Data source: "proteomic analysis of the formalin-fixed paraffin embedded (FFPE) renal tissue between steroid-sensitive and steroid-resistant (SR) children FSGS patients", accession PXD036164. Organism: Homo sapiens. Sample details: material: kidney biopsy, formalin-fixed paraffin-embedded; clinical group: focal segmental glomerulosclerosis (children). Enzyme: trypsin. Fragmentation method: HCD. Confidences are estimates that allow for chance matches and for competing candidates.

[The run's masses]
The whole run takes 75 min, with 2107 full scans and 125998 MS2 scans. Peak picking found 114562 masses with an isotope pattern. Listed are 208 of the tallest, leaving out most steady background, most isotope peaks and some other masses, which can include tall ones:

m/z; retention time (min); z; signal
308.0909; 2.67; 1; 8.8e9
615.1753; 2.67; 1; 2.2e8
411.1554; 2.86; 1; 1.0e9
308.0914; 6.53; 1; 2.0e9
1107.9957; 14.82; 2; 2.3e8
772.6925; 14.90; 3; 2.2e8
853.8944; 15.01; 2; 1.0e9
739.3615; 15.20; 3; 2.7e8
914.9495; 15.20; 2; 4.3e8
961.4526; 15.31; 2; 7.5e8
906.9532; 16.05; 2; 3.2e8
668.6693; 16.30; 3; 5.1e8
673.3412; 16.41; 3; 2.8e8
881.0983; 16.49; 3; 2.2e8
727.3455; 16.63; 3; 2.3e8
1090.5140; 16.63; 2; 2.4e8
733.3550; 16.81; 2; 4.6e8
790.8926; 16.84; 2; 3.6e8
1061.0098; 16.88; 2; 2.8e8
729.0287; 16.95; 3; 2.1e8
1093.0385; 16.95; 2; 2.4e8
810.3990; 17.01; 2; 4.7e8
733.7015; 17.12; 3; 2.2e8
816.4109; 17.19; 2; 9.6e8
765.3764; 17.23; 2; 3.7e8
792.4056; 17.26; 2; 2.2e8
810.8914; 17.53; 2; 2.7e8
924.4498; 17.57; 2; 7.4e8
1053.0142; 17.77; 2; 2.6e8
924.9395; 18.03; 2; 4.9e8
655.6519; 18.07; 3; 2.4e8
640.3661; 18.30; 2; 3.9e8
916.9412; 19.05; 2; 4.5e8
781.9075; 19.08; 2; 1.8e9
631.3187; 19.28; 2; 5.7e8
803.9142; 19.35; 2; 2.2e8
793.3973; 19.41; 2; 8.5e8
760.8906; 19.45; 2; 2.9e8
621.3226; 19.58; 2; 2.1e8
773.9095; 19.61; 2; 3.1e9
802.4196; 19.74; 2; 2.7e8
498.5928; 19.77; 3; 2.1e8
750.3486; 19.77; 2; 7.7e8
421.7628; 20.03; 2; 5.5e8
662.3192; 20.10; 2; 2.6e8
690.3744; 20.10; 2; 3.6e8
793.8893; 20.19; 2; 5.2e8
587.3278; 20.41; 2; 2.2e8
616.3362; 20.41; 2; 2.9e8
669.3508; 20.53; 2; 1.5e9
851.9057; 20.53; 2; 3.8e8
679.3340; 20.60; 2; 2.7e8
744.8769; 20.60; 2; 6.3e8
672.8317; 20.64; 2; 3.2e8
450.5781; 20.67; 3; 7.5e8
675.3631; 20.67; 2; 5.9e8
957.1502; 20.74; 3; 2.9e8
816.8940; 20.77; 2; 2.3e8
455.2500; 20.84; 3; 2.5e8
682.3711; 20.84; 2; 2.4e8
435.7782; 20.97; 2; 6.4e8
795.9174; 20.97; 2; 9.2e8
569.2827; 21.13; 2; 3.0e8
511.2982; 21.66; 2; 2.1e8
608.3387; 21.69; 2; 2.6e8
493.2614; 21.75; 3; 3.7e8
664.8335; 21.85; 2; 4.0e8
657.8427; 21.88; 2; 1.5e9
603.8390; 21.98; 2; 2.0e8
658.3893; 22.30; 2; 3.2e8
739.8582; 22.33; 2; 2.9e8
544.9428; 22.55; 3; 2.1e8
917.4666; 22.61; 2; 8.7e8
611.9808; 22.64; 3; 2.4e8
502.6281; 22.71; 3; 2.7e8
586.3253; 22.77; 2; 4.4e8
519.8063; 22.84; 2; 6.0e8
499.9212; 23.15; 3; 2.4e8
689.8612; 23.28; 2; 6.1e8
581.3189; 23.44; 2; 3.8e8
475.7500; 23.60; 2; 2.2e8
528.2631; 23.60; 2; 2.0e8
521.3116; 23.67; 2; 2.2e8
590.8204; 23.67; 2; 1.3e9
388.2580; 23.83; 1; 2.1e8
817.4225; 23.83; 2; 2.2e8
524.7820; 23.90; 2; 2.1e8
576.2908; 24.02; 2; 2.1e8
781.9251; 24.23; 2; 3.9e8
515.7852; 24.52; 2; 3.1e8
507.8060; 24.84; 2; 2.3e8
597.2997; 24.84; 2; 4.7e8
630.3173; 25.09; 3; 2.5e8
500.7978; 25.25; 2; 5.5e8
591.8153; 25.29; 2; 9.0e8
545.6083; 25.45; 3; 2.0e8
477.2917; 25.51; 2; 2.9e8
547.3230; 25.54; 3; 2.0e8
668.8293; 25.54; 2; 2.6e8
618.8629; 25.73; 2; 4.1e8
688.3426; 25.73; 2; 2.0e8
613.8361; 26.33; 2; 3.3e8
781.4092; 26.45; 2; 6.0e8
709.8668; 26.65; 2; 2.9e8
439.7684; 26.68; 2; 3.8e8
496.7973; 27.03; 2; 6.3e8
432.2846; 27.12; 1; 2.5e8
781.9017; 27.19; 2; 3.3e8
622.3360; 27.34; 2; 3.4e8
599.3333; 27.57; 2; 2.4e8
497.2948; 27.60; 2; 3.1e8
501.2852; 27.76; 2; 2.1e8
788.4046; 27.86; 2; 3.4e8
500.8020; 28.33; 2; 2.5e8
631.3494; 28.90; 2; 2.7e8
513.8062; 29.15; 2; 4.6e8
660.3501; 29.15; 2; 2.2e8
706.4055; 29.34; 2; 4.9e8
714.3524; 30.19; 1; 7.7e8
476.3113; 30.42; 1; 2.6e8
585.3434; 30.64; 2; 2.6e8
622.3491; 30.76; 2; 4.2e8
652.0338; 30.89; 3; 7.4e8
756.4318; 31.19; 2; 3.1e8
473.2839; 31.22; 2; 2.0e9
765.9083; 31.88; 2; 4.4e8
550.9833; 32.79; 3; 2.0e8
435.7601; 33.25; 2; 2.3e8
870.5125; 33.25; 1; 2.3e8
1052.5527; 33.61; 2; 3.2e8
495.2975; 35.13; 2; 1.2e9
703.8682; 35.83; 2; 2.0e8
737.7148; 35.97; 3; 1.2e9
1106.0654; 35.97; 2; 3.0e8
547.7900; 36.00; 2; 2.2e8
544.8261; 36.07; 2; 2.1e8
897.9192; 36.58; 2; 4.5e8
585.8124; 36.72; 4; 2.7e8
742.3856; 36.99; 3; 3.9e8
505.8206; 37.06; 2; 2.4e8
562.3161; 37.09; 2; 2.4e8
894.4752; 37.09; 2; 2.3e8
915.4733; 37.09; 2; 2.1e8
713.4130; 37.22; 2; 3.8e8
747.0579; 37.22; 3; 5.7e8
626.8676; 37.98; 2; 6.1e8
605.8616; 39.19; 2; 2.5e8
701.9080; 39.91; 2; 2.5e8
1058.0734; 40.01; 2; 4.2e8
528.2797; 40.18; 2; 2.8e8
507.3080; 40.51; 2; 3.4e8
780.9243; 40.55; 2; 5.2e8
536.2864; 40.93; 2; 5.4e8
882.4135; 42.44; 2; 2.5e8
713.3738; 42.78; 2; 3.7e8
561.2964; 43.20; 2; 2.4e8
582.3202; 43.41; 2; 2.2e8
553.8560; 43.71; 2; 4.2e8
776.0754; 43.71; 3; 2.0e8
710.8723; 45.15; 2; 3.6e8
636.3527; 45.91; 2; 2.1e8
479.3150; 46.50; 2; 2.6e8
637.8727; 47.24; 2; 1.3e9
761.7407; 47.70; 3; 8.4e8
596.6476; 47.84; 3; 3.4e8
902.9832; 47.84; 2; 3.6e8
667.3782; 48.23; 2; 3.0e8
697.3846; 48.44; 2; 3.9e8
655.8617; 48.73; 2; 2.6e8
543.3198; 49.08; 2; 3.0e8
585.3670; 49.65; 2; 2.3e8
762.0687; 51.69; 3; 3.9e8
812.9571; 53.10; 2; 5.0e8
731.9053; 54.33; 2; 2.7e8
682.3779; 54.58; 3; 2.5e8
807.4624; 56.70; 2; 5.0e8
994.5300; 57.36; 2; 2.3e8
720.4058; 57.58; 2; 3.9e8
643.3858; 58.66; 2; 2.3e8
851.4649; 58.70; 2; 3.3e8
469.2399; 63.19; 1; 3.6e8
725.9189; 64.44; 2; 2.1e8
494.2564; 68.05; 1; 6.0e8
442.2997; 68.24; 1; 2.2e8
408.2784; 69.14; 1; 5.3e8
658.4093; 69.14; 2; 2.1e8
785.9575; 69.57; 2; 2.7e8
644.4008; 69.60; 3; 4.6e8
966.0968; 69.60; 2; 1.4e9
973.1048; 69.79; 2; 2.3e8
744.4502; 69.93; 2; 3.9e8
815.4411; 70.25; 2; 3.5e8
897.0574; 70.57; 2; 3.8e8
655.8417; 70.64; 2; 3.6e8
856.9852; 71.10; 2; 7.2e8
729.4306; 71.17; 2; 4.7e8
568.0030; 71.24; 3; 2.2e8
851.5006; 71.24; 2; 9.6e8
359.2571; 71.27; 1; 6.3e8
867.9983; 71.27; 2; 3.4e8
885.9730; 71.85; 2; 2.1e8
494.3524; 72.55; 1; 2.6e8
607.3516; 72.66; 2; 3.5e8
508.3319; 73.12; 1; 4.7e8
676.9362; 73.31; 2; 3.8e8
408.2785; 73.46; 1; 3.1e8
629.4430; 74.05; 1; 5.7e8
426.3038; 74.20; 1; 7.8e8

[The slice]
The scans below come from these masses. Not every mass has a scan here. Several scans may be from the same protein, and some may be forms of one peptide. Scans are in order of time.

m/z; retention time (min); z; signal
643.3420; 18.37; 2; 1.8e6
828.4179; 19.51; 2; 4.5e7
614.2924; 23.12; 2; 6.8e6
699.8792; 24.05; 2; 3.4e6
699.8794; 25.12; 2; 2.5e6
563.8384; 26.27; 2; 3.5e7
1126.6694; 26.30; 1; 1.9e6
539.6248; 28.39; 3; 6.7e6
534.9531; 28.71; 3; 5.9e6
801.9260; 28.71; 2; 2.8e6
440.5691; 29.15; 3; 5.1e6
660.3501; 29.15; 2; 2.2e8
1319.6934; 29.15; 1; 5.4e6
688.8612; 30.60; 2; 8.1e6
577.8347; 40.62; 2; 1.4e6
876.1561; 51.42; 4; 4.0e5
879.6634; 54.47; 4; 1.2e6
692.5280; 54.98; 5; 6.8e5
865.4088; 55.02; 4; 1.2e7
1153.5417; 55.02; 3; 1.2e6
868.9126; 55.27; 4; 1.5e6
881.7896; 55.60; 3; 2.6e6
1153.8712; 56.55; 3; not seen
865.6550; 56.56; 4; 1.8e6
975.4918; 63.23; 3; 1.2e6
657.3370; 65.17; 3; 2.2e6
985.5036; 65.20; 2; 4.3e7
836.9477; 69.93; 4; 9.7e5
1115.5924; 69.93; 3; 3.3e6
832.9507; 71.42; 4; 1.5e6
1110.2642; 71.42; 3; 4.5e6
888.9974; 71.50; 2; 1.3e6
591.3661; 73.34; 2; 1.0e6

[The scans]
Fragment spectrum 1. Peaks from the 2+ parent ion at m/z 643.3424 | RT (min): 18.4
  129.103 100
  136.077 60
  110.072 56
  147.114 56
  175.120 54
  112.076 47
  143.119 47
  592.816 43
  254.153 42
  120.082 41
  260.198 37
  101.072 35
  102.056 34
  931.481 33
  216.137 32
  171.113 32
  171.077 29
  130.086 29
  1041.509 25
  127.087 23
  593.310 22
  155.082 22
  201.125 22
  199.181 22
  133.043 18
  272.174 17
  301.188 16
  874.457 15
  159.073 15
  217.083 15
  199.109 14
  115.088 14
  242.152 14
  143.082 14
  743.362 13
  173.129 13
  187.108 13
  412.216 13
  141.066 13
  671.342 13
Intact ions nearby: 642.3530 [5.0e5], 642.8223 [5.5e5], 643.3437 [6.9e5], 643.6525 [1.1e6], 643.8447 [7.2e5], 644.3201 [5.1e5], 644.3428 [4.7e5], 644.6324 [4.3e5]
Proposed sequence: TPK(+27.99)GPSSVEDIK
Certainty: fairly confident, 90%
From: Nucleophosmin (NPM1, P06748)
Ions assigned: 147.114 y1 | 260.198 y2 | 874.457 y8 | 931.481 y9 | 592.816 y11^2 | 199.109 b2 | 129.103 y1-18 | 130.086 y1-17 | 171.113 a2 | 102.056 Imm-E

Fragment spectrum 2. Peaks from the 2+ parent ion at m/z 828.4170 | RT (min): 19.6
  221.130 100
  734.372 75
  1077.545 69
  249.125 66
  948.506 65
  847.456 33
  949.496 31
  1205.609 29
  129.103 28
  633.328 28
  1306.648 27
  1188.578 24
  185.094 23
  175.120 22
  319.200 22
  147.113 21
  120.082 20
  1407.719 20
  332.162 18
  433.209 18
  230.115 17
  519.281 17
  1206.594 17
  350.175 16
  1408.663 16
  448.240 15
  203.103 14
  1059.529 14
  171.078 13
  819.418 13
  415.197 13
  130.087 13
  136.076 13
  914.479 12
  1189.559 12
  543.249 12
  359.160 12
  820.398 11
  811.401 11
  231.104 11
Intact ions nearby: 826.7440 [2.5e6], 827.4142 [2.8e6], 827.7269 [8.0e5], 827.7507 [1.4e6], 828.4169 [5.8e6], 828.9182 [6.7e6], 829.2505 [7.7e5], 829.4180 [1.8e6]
Proposed sequence: TFTTQETITNAETAK
Certainty: confident, 99%
From: Glucose-6-phosphate isomerase (GPI, P06744)
Ions assigned: 147.113 y1 | 319.200 y3 | 448.240 y4 | 519.281 y5 | 633.328 y6 | 734.372 y7 | 847.456 y8 | 948.506 y9 | 1077.545 y10 | 1205.609 y11 | 1306.648 y12 | 1407.719 y13 | 249.125 b2 | 350.175 b3 | 129.103 y1-18 | 130.087 y1-17 | 1059.529 y10-18 | 1188.578 y11-17 | 332.162 b3-18 | 433.209 b4-18 | 221.130 a2 | 819.418 parent-18^2 | 185.094 TT-18 internal | 203.103 TT internal | 230.115 TQ internal | 359.160 TQE internal | 120.082 Imm-F

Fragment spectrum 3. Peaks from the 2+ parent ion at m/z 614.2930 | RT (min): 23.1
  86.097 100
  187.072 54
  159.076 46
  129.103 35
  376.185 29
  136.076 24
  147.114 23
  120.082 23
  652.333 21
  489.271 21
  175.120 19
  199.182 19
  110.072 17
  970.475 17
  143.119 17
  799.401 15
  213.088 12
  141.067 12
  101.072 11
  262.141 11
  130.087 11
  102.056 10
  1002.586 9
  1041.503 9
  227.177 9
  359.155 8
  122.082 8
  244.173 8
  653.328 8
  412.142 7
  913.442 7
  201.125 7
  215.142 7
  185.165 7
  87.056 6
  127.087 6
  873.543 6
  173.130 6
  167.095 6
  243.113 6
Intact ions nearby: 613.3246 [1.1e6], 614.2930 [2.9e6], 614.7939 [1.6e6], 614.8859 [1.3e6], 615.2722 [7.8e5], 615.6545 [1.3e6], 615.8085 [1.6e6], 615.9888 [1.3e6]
Proposed sequence: N(+0.98)AAGNFYINDK
Certainty: confident, 98%
From: Delta-1-pyrroline-5-carboxylate dehydrogenase, mitochondrial (ALDH4A1, P30038)
Ions assigned: 147.114 y1 | 262.141 y2 | 376.185 y3 | 489.271 y4 | 652.333 y5 | 799.401 y6 | 913.442 y7 | 970.475 y8 | 1041.503 y9 | 187.072 b2 | 129.103 y1-18 | 130.087 y1-17 | 359.155 y3-17 | 159.076 a2 | 86.097 Imm-L/I | 87.056 Imm-N | 120.082 Imm-F | 136.076 Imm-Y

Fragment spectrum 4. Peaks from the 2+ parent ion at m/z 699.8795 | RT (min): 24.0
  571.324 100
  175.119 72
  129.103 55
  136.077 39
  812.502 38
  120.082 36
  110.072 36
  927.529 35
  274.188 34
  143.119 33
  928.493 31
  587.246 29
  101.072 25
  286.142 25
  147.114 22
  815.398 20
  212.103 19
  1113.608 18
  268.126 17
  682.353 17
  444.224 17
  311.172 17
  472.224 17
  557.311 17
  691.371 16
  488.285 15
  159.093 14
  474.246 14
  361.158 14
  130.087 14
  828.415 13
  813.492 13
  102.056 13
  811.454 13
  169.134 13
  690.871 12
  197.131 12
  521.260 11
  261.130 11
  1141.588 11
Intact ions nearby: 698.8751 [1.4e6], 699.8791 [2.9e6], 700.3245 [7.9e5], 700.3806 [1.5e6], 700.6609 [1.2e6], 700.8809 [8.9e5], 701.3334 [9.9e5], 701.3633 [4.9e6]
Proposed sequence: K(+27.99)EWDLKPIADR
Certainty: tentative, 55%
From: Delta-1-pyrroline-5-carboxylate dehydrogenase, mitochondrial (ALDH4A1, P30038), if the peptide is right
Ions assigned: 175.119 y1 | 571.324 y5 | 812.502 y7 | 927.529 y8 | 1113.608 y9 | 557.311 y9^2 | 286.142 b2 | 472.224 b3 | 587.246 b4 | 828.415 b6 | 268.126 b2-18 | 129.103 a1 | 444.224 a3 | 690.871 parent-18^2 | 691.371 parent-17^2 | 102.056 Imm-E | 159.093 Imm-W

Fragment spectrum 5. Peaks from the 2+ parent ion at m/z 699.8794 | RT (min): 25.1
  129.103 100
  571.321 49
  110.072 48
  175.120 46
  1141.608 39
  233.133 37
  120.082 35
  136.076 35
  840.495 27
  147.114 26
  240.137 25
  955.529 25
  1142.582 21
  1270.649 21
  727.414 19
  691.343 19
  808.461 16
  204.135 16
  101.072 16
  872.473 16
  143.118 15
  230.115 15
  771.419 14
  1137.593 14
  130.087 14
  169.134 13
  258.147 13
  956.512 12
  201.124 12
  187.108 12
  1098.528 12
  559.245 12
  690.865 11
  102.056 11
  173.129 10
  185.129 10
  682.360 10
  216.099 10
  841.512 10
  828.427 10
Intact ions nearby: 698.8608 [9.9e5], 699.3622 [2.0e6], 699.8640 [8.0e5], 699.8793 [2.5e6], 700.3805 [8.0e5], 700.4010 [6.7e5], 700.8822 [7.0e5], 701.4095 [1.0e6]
Proposed sequence: KEWDLK(+27.99)PIADR
Certainty: fairly confident, 90%
From: Delta-1-pyrroline-5-carboxylate dehydrogenase, mitochondrial (ALDH4A1, P30038)
Ions assigned: 175.120 y1 | 571.321 y5 | 727.414 y6 | 840.495 y7 | 955.529 y8 | 1141.608 y9 | 1270.649 y10 | 258.147 b2 | 559.245 b4 | 828.427 b6 | 240.137 b2-18 | 690.865 parent-18^2 | 102.056 Imm-E

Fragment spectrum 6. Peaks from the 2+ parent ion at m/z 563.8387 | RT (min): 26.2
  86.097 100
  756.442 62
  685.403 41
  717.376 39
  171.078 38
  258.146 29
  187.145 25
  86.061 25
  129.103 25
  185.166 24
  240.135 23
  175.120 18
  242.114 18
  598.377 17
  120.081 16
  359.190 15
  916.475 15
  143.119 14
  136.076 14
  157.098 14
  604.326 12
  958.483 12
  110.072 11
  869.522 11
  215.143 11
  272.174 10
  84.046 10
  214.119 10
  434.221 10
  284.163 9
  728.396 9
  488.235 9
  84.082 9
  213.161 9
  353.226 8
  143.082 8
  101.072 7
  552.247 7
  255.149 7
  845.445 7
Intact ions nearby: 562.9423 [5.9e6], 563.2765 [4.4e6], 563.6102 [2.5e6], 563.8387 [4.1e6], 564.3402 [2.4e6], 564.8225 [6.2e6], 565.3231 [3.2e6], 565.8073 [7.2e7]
Proposed sequence: GVTIASGGVLPR
Certainty: confident, 99%
From: Core histone macro-H2A.2 (MACROH2A2, Q9P0M6)
Ions assigned: 175.120 y1 | 272.174 y2 | 685.403 y7 | 756.442 y8 | 869.522 y9 | 157.098 b2 | 258.146 b3 | 255.149 y2-17 | 240.135 b3-18 | 129.103 a2 | 185.166 VL-28 internal | 213.161 VL internal | 214.119 GGV internal | 86.097 Imm-L/I

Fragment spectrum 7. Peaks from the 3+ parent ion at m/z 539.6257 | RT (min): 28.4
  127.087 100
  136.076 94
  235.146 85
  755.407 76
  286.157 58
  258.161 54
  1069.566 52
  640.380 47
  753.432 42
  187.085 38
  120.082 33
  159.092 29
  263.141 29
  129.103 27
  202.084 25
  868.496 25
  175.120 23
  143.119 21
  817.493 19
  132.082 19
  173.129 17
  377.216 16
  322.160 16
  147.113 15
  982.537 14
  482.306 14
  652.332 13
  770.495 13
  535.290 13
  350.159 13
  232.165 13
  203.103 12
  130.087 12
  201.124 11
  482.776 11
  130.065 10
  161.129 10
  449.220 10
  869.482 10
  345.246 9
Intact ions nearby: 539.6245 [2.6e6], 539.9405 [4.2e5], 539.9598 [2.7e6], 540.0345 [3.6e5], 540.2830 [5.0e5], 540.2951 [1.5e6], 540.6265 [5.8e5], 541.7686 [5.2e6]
Proposed sequence: no confident match

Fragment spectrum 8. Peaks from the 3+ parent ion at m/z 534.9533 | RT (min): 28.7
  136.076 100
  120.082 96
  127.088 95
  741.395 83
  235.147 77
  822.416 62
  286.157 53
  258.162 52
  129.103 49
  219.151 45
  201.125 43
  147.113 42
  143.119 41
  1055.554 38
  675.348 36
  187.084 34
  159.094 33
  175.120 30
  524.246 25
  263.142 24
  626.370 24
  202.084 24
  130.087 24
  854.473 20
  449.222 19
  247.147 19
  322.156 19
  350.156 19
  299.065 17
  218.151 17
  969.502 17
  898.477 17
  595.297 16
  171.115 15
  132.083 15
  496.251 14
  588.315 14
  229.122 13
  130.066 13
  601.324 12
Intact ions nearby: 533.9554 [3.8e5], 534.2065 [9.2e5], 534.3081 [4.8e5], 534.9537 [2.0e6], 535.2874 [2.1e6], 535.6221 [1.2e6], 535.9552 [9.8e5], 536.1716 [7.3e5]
Proposed sequence: VWYVSNIDGTHIAK
Certainty: confident, 99%
From: Glucose-6-phosphate isomerase (GPI, P06744)
Ions assigned: 147.113 y1 | 218.151 y2 | 626.370 y6 | 741.395 y7 | 854.473 y8 | 1055.554 y10 | 286.157 b2 | 449.222 b3 | 129.103 y1-18 | 130.087 y1-17 | 201.125 y2-17 | 258.162 a2 | 136.076 Imm-Y | 159.094 Imm-W

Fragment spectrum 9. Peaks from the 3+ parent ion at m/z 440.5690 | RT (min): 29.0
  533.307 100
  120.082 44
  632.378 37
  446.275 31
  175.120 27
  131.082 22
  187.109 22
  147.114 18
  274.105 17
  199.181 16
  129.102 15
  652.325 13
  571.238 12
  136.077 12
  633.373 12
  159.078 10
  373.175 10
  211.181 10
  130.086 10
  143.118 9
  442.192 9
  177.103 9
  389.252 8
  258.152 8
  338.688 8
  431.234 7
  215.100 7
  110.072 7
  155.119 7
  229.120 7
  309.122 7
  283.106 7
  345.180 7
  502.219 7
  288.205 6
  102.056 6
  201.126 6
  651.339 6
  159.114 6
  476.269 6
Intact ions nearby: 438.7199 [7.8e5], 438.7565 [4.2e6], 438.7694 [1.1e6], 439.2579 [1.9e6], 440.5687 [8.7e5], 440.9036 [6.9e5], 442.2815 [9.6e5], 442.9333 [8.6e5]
Proposed sequence: SADVESVVSGTLR
Certainty: confident, 99%
From: Delta-1-pyrroline-5-carboxylate dehydrogenase, mitochondrial (ALDH4A1, P30038)
Ions assigned: 175.120 y1 | 288.205 y2 | 389.252 y3 | 446.275 y4 | 533.307 y5 | 632.378 y6 | 159.078 b2 | 274.105 b3 | 373.175 b4 | 502.219 b5 | 258.152 y5-18^2 | 571.238 b6-18 | 131.082 a2 | 345.180 a4 | 159.114 SV-28 internal | 187.109 SV internal | 201.126 VE-28 internal | 229.120 VE internal | 102.056 Imm-E

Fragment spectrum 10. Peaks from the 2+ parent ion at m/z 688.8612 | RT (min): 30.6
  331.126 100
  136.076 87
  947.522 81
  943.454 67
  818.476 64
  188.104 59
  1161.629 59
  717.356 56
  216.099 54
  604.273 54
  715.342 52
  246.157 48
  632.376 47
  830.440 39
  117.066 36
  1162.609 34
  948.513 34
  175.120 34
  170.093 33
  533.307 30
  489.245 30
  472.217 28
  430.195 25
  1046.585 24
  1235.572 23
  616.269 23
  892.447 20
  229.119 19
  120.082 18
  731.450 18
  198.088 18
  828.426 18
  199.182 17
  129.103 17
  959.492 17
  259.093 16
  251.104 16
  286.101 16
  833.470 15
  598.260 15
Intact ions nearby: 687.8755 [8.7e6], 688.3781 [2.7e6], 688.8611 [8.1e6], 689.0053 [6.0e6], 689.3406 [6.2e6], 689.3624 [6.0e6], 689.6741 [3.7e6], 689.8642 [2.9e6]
Against scan 9, the neutral mass is about 57.02 Da heavier. Recurring here: that scan's y1, y5 and y6. Moved by the same mass: that scan's b2 to 216.099, b3 to 331.126, b4 to 430.195.
Proposed sequence: (+57.02)-SADVESVVSGTLR
Certainty: leaning, 65%
From: Delta-1-pyrroline-5-carboxylate dehydrogenase, mitochondrial (ALDH4A1, P30038), if the peptide is right
Ions assigned: 175.120 y1 | 533.307 y5 | 632.376 y6 | 731.450 y7 | 818.476 y8 | 947.522 y9 | 1046.585 y10 | 1161.629 y11 | 216.099 b2 | 331.126 b3 | 430.195 b4 | 198.088 b2-18 | 117.066 a1 | 188.104 a2 | 229.119 VE internal

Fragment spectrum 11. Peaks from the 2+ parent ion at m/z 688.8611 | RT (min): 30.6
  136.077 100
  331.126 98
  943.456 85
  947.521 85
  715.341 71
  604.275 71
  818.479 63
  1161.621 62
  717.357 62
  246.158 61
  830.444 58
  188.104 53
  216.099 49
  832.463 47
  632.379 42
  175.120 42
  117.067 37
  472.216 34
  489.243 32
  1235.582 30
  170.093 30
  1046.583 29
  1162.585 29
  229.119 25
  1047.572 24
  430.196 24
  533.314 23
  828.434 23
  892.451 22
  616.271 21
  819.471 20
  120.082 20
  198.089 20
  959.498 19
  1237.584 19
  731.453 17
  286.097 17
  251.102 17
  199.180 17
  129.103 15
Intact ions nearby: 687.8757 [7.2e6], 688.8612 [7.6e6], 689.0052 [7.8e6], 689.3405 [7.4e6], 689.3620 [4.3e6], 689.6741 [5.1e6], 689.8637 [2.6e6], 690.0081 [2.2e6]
Relative to scan 9, this peptide measures about 57.02 Da heavier. The peaks in common include that scan's y1, y5 and y6. Moved by the same mass: that scan's b2 to 216.099, b3 to 331.126, b4 to 430.196.
Proposed sequence: (+57.02)-SADVESVVSGTLR
Certainty: leaning, 65%
From: Delta-1-pyrroline-5-carboxylate dehydrogenase, mitochondrial (ALDH4A1, P30038), if the peptide is right
Ions assigned: 175.120 y1 | 533.314 y5 | 632.379 y6 | 731.453 y7 | 818.479 y8 | 947.521 y9 | 1046.583 y10 | 1161.621 y11 | 216.099 b2 | 331.126 b3 | 430.196 b4 | 198.089 b2-18 | 117.067 a1 | 188.104 a2

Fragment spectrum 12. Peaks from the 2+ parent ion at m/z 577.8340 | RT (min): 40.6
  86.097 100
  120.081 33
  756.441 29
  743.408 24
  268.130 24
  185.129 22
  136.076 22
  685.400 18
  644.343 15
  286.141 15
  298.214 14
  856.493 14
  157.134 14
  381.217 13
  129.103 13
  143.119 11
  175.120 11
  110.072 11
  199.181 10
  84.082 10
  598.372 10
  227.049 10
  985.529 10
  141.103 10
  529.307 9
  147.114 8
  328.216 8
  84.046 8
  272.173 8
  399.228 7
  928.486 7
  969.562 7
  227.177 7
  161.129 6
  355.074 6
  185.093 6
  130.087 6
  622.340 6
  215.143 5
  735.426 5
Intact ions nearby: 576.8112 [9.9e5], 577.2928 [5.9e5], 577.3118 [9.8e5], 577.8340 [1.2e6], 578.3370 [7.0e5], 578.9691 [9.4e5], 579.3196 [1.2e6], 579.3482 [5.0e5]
Compared with scan 6, the neutral mass is about 27.99 Da heavier. The peaks in common include scan 6's y1, y2, y7 and y8. Moved by the same mass: scan 6's b2 to 185.093, b3 to 286.141.
Proposed sequence: (+27.99)-GVTIASGGVLPR
Certainty: fairly confident, 85%
From: Core histone macro-H2A.2 (MACROH2A2, Q9P0M6)
Ions assigned: 175.120 y1 | 272.173 y2 | 598.372 y6 | 685.400 y7 | 756.441 y8 | 185.093 b2 | 286.141 b3 | 399.228 b4 | 268.130 b3-18 | 381.217 b4-18 | 157.134 IA-28 internal | 185.129 IA internal | 86.097 Imm-L/I

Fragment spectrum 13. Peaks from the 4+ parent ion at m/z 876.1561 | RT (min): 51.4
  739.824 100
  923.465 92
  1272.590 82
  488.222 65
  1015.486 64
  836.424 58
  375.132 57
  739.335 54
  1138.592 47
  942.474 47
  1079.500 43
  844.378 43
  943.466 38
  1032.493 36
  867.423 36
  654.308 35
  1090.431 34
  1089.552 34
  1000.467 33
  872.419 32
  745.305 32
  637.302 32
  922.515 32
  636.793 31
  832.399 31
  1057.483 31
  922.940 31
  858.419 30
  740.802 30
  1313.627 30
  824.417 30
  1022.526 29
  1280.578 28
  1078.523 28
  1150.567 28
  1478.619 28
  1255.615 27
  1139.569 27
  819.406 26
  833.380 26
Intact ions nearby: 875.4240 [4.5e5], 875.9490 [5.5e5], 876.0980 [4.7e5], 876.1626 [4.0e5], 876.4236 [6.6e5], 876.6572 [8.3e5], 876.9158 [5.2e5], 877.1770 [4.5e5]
Proposed sequence: (+43.01)-MEAIPC(+57.02)VVGDEEVWTSDVQYQVSPFNHGHK
Certainty: tentative, 40%
From: Delta-1-pyrroline-5-carboxylate dehydrogenase, mitochondrial (ALDH4A1, P30038), if the peptide is right
Ions assigned: 836.424 y7 | 923.465 y8 | 1022.526 y9 | 1015.486 y17^2 | 375.132 b3 | 488.222 b4 | 745.305 b6 | 844.378 b7 | 1000.467 b9 | 819.406 y7-17

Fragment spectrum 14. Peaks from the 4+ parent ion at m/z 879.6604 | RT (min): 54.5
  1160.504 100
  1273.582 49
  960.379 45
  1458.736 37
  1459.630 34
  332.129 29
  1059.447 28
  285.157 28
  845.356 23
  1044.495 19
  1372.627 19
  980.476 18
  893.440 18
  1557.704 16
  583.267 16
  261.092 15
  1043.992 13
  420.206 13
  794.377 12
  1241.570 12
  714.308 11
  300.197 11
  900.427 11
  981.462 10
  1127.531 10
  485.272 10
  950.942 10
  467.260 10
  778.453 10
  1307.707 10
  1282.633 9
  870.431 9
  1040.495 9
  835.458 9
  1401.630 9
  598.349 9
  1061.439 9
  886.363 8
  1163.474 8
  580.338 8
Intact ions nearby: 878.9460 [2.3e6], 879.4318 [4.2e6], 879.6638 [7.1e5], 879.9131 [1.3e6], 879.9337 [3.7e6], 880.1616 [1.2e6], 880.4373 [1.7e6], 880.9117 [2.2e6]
Proposed sequence: MEAIPC(+57.02)VVGDEEVWTSDVQYQVSPFNHGH(+57.02)K
Certainty: doubtful, 20%
Other possibilities: MEAIPC(+57.02)VVGDEEVWTSDVQYQVSPFNH(+57.02)GHK - doubtful, 20%
The peaks do not settle the modification site.
From: Delta-1-pyrroline-5-carboxylate dehydrogenase, mitochondrial (ALDH4A1, P30038), if the peptide is right
Ions assigned for the leading candidate: 893.440 y7 | 980.476 y8 | 950.942 y16^2 | 1043.992 y17^2 | 261.092 b2 | 332.129 b3 | 900.427 b8 | 1044.495 y17^2 M+1

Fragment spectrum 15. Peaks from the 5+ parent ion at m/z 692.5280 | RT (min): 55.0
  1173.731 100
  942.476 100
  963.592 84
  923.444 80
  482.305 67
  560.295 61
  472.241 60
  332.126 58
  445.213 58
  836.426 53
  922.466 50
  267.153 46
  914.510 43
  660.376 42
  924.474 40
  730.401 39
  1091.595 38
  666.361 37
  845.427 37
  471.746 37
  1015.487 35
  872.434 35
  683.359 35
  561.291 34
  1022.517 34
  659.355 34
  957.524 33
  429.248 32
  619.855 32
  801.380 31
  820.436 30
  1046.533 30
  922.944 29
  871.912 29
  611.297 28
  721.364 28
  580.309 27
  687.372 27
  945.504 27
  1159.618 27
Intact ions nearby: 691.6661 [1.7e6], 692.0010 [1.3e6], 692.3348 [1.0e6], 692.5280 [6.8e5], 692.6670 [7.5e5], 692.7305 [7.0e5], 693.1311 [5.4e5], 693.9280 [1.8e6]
Proposed sequence: MEAIPC(+57.02)VVGDEEVWTSDVQYQVSPFNHGHK
Certainty: fairly confident, 90%
From: Delta-1-pyrroline-5-carboxylate dehydrogenase, mitochondrial (ALDH4A1, P30038)
Ions assigned: 836.426 y7 | 923.444 y8 | 1022.517 y9 | 721.364 y12^2 | 871.912 y15^2 | 1015.487 y17^2 | 332.126 b3 | 445.213 b4

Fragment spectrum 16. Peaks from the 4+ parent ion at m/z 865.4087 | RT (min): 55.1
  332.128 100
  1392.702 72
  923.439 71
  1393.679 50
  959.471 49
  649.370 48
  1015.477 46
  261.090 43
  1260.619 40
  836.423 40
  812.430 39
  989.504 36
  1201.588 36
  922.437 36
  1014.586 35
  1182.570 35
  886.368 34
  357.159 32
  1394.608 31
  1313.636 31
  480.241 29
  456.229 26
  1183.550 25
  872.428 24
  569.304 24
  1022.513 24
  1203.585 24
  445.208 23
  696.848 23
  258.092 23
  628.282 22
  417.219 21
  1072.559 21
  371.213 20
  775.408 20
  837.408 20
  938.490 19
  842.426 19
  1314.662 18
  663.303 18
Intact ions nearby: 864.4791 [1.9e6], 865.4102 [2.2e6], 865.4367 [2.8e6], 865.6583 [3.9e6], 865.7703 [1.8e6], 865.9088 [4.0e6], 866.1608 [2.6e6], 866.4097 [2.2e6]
Same neutral mass as scan 15, at another charge and at about the same time. Recurring here: that scan's b3, b4, y7, y8, y9 and y17^2.
Proposed sequence: MEAIPC(+57.02)VVGDEEVWTSDVQYQVSPFNHGHK
Certainty: fairly confident, 90%
From: Delta-1-pyrroline-5-carboxylate dehydrogenase, mitochondrial (ALDH4A1, P30038)
Ions assigned: 836.423 y7 | 923.439 y8 | 1022.513 y9 | 1313.636 y11 | 922.437 y16^2 | 1015.477 y17^2 | 261.090 b2 | 332.128 b3 | 445.208 b4 | 417.219 a4 | 357.159 PC(+57.02)V internal | 456.229 PC(+57.02)VV internal
Probably co-isolated: HGLEVIYM(+15.99)IEPIDEYC(+57.02)VQQLK, 3+, precursor 865.10. Ions: 649.370 b6 | 775.408 y6 | 812.430 b7 | 1201.588 b10

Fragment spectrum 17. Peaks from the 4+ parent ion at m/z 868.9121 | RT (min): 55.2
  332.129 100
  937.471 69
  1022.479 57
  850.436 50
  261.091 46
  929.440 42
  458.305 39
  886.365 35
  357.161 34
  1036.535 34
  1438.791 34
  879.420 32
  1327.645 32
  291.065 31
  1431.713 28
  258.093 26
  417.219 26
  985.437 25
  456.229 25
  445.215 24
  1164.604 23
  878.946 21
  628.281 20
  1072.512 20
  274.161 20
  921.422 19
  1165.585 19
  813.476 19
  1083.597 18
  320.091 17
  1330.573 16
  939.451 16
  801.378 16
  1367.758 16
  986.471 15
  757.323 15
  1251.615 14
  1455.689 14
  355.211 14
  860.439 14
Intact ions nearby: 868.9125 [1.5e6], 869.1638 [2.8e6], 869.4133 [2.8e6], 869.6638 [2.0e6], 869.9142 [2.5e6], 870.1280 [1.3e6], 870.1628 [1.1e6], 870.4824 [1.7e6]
Proposed sequence: unknown

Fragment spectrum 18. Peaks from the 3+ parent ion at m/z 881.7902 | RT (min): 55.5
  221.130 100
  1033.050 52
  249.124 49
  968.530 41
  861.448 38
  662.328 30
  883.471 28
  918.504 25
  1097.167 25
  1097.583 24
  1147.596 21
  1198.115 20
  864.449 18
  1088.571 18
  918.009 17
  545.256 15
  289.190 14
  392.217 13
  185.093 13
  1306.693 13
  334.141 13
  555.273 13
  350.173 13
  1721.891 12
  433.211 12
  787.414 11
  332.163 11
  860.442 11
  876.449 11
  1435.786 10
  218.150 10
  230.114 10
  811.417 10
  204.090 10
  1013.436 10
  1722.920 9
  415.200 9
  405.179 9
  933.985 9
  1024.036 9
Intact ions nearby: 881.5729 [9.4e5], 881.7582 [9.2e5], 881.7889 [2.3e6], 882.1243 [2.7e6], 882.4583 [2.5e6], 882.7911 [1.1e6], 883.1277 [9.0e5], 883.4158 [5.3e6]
Proposed sequence: TFTTQETITNAETAK(+14.02)EWFLQAAK
Certainty: doubtful, 20%
Other possibilities: TFTTQETITNAETAKE(+14.02)WFLQAAK - doubtful, 10%; TFTTQETITNAE(+14.02)TAKEWFLQAAK - doubtful, 5%
The peaks do not settle the modification site.
From: Glucose-6-phosphate isomerase (GPI, P06744), if the peptide is right
Ions assigned for the leading candidate: 218.150 y2 | 289.190 y3 | 1306.693 y11 | 1435.786 y12 | 1721.891 y15 | 861.448 y15^2 | 968.530 y17^2 | 1033.050 y18^2 | 1147.596 y20^2 | 1198.115 y21^2 | 249.124 b2 | 350.173 b3 | 1024.036 y18-18^2 | 1088.571 y19-17^2 | 332.163 b3-18 | 433.211 b4-18 | 221.130 a2 | 230.114 TQ internal

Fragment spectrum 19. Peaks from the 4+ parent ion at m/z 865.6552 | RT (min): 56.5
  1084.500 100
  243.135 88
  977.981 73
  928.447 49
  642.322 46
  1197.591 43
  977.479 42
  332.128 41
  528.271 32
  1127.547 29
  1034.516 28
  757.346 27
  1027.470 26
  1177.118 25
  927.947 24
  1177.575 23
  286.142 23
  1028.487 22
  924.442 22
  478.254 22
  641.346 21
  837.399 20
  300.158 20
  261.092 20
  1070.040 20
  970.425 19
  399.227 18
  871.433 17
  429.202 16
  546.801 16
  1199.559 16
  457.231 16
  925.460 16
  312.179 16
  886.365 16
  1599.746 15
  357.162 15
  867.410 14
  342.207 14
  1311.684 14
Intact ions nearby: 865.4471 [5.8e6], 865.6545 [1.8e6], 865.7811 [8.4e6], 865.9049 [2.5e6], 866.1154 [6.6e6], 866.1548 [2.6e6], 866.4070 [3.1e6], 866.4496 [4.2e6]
Relative to scan 16, this peptide measures about 0.99 Da heavier. Recurring here: scan 16's b2 and b3. Shifted by that mass: scan 16's y7 to 837.399, y8 to 924.442.
Proposed sequence: MEAIPC(+57.02)VVGDEEVWTSDVQYQVSPFN(+0.98)HGHK
Certainty: tentative, 55%
From: Delta-1-pyrroline-5-carboxylate dehydrogenase, mitochondrial (ALDH4A1, P30038), if the peptide is right
Ions assigned: 478.254 y4 | 837.399 y7 | 924.442 y8 | 261.092 b2 | 332.128 b3

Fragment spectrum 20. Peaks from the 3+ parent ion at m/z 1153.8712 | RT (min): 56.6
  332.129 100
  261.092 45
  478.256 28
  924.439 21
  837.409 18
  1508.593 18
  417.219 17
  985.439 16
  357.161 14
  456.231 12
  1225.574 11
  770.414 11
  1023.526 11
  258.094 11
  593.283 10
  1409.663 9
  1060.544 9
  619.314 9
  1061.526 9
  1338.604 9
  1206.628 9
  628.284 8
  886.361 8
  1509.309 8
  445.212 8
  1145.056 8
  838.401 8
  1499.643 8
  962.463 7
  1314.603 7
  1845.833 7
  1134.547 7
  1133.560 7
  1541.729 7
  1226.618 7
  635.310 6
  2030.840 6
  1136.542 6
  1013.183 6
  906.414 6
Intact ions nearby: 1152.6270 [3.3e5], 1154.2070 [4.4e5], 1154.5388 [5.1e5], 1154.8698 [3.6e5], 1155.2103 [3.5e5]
Compared with scan 16, the neutral mass is about 0.99 Da heavier. Recurring here: scan 16's b2, b3 and b4. Shifted by that mass: that scan's y7 to 837.409, y8 to 924.439.
Proposed sequence: MEAIPC(+57.02)VVGDEEVWTSDVQYQVSPFN(+0.98)HGHK
Certainty: fairly confident, 90%
From: Delta-1-pyrroline-5-carboxylate dehydrogenase, mitochondrial (ALDH4A1, P30038)
Ions assigned: 478.256 y4 | 593.283 y5 | 837.409 y7 | 924.439 y8 | 261.092 b2 | 332.129 b3 | 445.212 b4 | 906.414 y8-18 | 1133.560 y10-18 | 1134.547 y10-17 | 417.219 a4 | 258.094 PC(+57.02) internal | 357.161 PC(+57.02)V internal | 456.231 PC(+57.02)VV internal | 628.284 PC(+57.02)VVGD internal

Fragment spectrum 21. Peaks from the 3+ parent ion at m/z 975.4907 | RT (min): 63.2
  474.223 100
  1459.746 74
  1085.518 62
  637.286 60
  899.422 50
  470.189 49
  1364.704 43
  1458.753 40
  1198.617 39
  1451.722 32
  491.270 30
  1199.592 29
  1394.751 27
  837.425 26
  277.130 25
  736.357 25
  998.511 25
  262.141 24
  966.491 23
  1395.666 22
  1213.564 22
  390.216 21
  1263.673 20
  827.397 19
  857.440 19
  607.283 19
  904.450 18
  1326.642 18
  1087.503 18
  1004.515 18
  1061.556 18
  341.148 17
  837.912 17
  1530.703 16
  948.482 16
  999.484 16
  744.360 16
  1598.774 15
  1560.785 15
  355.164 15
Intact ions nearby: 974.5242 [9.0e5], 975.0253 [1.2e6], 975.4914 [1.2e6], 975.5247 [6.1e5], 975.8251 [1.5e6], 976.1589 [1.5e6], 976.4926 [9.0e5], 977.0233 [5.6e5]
Proposed sequence: DPQEPIM(+15.99)KEEIFGPVLSVYVYPDDK
Certainty: confident, 99%
From: Delta-1-pyrroline-5-carboxylate dehydrogenase, mitochondrial (ALDH4A1, P30038)
Ions assigned: 262.141 y2 | 474.223 y4 | 637.286 y5 | 736.357 y6 | 899.422 y7 | 1085.518 y9 | 1198.617 y10 | 1394.751 y12 | 1451.722 y13 | 341.148 b3 | 470.189 b4 | 1213.564 b10 | 607.283 b10^2 | 1326.642 b11 | 1530.703 b13 | 1004.515 b18-18^2 | 355.164 PQE internal | 744.360 PIM(+15.99)KEE internal

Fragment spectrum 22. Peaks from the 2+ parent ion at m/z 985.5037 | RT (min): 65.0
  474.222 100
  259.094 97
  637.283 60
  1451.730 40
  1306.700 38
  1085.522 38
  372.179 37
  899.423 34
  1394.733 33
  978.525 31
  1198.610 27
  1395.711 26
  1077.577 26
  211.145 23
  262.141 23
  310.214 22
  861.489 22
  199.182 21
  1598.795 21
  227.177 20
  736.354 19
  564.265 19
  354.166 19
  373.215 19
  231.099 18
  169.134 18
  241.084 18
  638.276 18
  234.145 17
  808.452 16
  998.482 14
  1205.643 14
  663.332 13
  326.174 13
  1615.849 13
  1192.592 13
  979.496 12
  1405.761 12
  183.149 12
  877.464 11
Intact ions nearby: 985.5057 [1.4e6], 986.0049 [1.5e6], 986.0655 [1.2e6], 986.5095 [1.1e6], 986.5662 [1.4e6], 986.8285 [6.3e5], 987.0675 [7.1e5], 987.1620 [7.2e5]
Against scan 21, this peptide measures about 954.46 Da lighter. The peaks in common include scan 21's y4, y5, y6, y7, y9, y10, y12 and y13. Moved by the same mass: scan 21's b11 to 372.179 (b3 here).
Proposed sequence: EEIFGPVLSVYVYPDDK
Certainty: confident, 99%
From: Delta-1-pyrroline-5-carboxylate dehydrogenase, mitochondrial (ALDH4A1, P30038)
Ions assigned: 262.141 y2 | 474.222 y4 | 637.283 y5 | 736.354 y6 | 899.423 y7 | 998.482 y8 | 1085.522 y9 | 1198.610 y10 | 1394.733 y12 | 1451.730 y13 | 1598.795 y14 | 259.094 b2 | 372.179 b3 | 241.084 b2-18 | 354.166 b3-18 | 231.099 a2 | 310.214 PVL internal

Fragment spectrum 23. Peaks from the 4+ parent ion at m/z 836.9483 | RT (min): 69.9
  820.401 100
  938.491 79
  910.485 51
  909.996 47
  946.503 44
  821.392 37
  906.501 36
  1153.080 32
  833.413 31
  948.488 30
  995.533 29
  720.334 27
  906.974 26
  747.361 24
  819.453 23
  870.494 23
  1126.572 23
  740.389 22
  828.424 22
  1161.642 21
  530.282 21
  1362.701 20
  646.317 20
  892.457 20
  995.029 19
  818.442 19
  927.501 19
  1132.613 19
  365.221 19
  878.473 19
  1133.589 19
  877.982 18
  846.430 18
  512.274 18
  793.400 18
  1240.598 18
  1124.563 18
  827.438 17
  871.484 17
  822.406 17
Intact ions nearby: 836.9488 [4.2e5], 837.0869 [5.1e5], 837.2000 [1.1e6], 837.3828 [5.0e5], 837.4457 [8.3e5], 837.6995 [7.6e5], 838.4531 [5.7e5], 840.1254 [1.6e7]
Proposed sequence: TITDVINIGIGGSDLGPLM(+15.99)VTEALKPYSSGGPR
Certainty: fairly confident, 90%
From: Glucose-6-phosphate isomerase (GPI, P06744)
Ions assigned: 820.401 y8 | 948.488 y9 | 1132.613 y11 | 1362.701 y13 | 938.491 y18^2 | 995.029 y19^2 | 1124.563 y22^2 | 1153.080 y23^2 | 530.282 b5 | 870.494 b8 | 512.274 b5-18 | 740.389 b7-17 | 910.485 b9-17 | 995.533 y19^2 M+1

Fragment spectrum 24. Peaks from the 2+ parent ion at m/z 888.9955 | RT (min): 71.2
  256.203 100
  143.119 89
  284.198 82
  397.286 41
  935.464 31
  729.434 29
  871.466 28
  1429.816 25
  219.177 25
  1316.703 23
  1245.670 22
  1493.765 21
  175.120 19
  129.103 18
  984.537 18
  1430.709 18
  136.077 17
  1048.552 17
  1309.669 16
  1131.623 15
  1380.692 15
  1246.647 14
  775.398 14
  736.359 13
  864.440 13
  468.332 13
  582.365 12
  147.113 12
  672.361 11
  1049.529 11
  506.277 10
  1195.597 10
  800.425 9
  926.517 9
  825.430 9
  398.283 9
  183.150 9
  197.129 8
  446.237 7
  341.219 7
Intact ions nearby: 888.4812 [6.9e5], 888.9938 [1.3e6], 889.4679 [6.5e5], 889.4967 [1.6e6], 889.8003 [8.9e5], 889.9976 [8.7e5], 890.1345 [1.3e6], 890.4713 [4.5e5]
Proposed sequence: (+57.02)-ILLANFLAQTEALM(+15.99)R
Certainty: leaning, 75%
From: Glucose-6-phosphate isomerase (GPI, P06744), if the peptide is right
Ions assigned: 175.120 y1 | 506.277 y4 | 736.359 y6 | 864.440 y7 | 935.464 y8 | 1048.552 y9 | 1195.597 y10 | 1309.669 y11 | 1380.692 y12 | 1493.765 y13 | 284.198 b2 | 397.286 b3 | 582.365 b5 | 729.434 b6 | 800.425 y7-64 | 871.466 y8-64 | 1131.623 y10-64 | 1245.670 y11-64 | 1316.703 y12-64 | 143.119 a1 | 256.203 a2

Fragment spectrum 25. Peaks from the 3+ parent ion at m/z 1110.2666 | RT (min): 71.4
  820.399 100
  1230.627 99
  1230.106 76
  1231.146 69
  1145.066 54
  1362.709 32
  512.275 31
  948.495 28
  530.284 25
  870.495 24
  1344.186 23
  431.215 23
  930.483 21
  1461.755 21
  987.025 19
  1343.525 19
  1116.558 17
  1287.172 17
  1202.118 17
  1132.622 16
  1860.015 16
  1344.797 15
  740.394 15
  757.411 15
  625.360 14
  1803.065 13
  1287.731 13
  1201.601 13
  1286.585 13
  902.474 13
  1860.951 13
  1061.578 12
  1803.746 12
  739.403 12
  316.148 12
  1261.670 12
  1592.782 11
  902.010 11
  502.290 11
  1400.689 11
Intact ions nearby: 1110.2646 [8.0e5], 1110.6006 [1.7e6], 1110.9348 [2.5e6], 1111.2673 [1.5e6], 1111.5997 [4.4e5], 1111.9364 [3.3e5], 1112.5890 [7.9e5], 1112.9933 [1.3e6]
Relative to scan 23, the neutral mass is about 15.99 Da lighter. The peaks in common include scan 23's b5, b8, y8, y9, y11 and y13. Shifted by that mass, divided by the ion's charge: scan 23's y18^2 to 930.483, y19^2 to 987.025, y22^2 to 1116.558, y23^2 to 1145.066.
Proposed sequence: TITDVINIGIGGSDLGPLMVTEALKPYSSGGPR
Certainty: confident, 99%
From: Glucose-6-phosphate isomerase (GPI, P06744)
Ions assigned: 820.399 y8 | 948.495 y9 | 1061.578 y10 | 1132.622 y11 | 1261.670 y12 | 1362.709 y13 | 1461.755 y14 | 1592.782 y15 | 930.483 y18^2 | 987.025 y19^2 | 1116.558 y22^2 | 1145.066 y23^2 | 1201.601 y24^2 | 431.215 b4 | 530.284 b5 | 757.411 b7 | 870.495 b8 | 512.275 b5-18 | 625.360 b6-18 | 739.403 b7-18 | 740.394 b7-17 | 502.290 a5

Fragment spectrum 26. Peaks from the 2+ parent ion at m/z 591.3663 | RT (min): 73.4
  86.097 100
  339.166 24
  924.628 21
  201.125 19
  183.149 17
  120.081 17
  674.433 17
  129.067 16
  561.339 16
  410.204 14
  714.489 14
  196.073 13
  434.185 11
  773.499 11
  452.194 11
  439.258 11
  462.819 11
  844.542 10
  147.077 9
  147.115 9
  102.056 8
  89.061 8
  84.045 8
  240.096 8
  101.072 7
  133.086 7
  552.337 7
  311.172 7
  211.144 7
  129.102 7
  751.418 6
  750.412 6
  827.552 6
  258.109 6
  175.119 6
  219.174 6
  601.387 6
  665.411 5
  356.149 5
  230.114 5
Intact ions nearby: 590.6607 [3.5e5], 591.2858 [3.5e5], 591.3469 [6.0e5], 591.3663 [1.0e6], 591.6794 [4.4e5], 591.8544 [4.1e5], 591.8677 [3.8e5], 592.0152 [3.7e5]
Proposed sequence: (+27.99)-TQPILDILLK
Certainty: fairly confident, 85%
From: Calcium-binding protein 39 (CAB39, Q9Y376)
Ions assigned: 147.115 y1 | 601.387 y5 | 714.489 y6 | 827.552 y7 | 924.628 y8 | 462.819 y8^2 | 258.109 b2 | 240.096 b2-18 | 102.056 a1 | 230.114 a2 | 439.258 PILD internal | 84.045 Imm-Q-17 | 86.097 Imm-L/I | 101.072 Imm-Q

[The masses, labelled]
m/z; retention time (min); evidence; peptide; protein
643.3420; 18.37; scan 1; TPK(+27.99)GPSSVEDIK; NPM1
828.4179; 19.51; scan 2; TFTTQETITNAETAK; GPI
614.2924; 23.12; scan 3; N(+0.98)AAGNFYINDK; ALDH4A1
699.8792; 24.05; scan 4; K(+27.99)EWDLKPIADR (uncertain); ALDH4A1, if the peptide is right
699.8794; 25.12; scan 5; KEWDLK(+27.99)PIADR; ALDH4A1
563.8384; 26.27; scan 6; GVTIASGGVLPR; MACROH2A2
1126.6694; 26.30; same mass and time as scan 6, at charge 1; GVTIASGGVLPR; MACROH2A2
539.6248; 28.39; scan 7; unknown; -
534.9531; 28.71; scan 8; VWYVSNIDGTHIAK; GPI
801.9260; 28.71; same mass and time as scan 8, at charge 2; VWYVSNIDGTHIAK; GPI
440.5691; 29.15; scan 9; SADVESVVSGTLR; ALDH4A1
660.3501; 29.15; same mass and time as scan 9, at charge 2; SADVESVVSGTLR; ALDH4A1
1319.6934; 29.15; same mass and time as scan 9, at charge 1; SADVESVVSGTLR; ALDH4A1
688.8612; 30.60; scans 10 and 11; (+57.02)-SADVESVVSGTLR (uncertain); ALDH4A1, if the peptide is right
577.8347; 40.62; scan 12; (+27.99)-GVTIASGGVLPR; MACROH2A2
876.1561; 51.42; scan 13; (+43.01)-MEAIPC(+57.02)VVGDEEVWTSDVQYQVSPFNHGHK (only a guess); ALDH4A1, if the peptide is right
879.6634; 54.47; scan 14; MEAIPC(+57.02)VVGDEEVWTSDVQYQVSPFNHGH(+57.02)K (only a guess); ALDH4A1, if the peptide is right
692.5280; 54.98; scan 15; MEAIPC(+57.02)VVGDEEVWTSDVQYQVSPFNHGHK; ALDH4A1
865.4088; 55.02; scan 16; MEAIPC(+57.02)VVGDEEVWTSDVQYQVSPFNHGHK; ALDH4A1
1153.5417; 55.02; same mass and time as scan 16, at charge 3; MEAIPC(+57.02)VVGDEEVWTSDVQYQVSPFNHGHK; ALDH4A1
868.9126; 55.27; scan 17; unknown; -
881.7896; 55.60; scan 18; TFTTQETITNAETAK(+14.02)EWFLQAAK (only a guess); GPI, if the peptide is right
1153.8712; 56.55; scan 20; MEAIPC(+57.02)VVGDEEVWTSDVQYQVSPFN(+0.98)HGHK; ALDH4A1
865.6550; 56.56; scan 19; MEAIPC(+57.02)VVGDEEVWTSDVQYQVSPFN(+0.98)HGHK (uncertain); ALDH4A1, if the peptide is right
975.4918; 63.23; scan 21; DPQEPIM(+15.99)KEEIFGPVLSVYVYPDDK; ALDH4A1
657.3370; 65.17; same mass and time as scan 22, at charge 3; EEIFGPVLSVYVYPDDK; ALDH4A1
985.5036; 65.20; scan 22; EEIFGPVLSVYVYPDDK; ALDH4A1
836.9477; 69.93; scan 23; TITDVINIGIGGSDLGPLM(+15.99)VTEALKPYSSGGPR; GPI
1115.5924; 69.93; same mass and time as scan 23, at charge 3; TITDVINIGIGGSDLGPLM(+15.99)VTEALKPYSSGGPR; GPI
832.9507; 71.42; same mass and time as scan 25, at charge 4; TITDVINIGIGGSDLGPLMVTEALKPYSSGGPR; GPI
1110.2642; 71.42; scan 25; TITDVINIGIGGSDLGPLMVTEALKPYSSGGPR; GPI
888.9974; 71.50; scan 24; (+57.02)-ILLANFLAQTEALM(+15.99)R (uncertain); GPI, if the peptide is right
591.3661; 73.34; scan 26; (+27.99)-TQPILDILLK; CAB39

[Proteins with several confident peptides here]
- Scans 2, 8, 23 and 25: 3 peptides of Glucose-6-phosphate isomerase (GPI, P06744). These scans cover residues 148-194 and 212-226 of its 558 residues. Scans 18 and 24 may belong here too.
- Scans 3, 5, 9, 15, 16, 20, 21 and 22: 6 peptides of Delta-1-pyrroline-5-carboxylate dehydrogenase, mitochondrial (ALDH4A1, P30038). These scans cover residues 61-90, 114-124, 326-338, 438-462 and 499-509 of its 563 residues. Scans 4, 10, 11, 13, 14 and 19 may belong here too.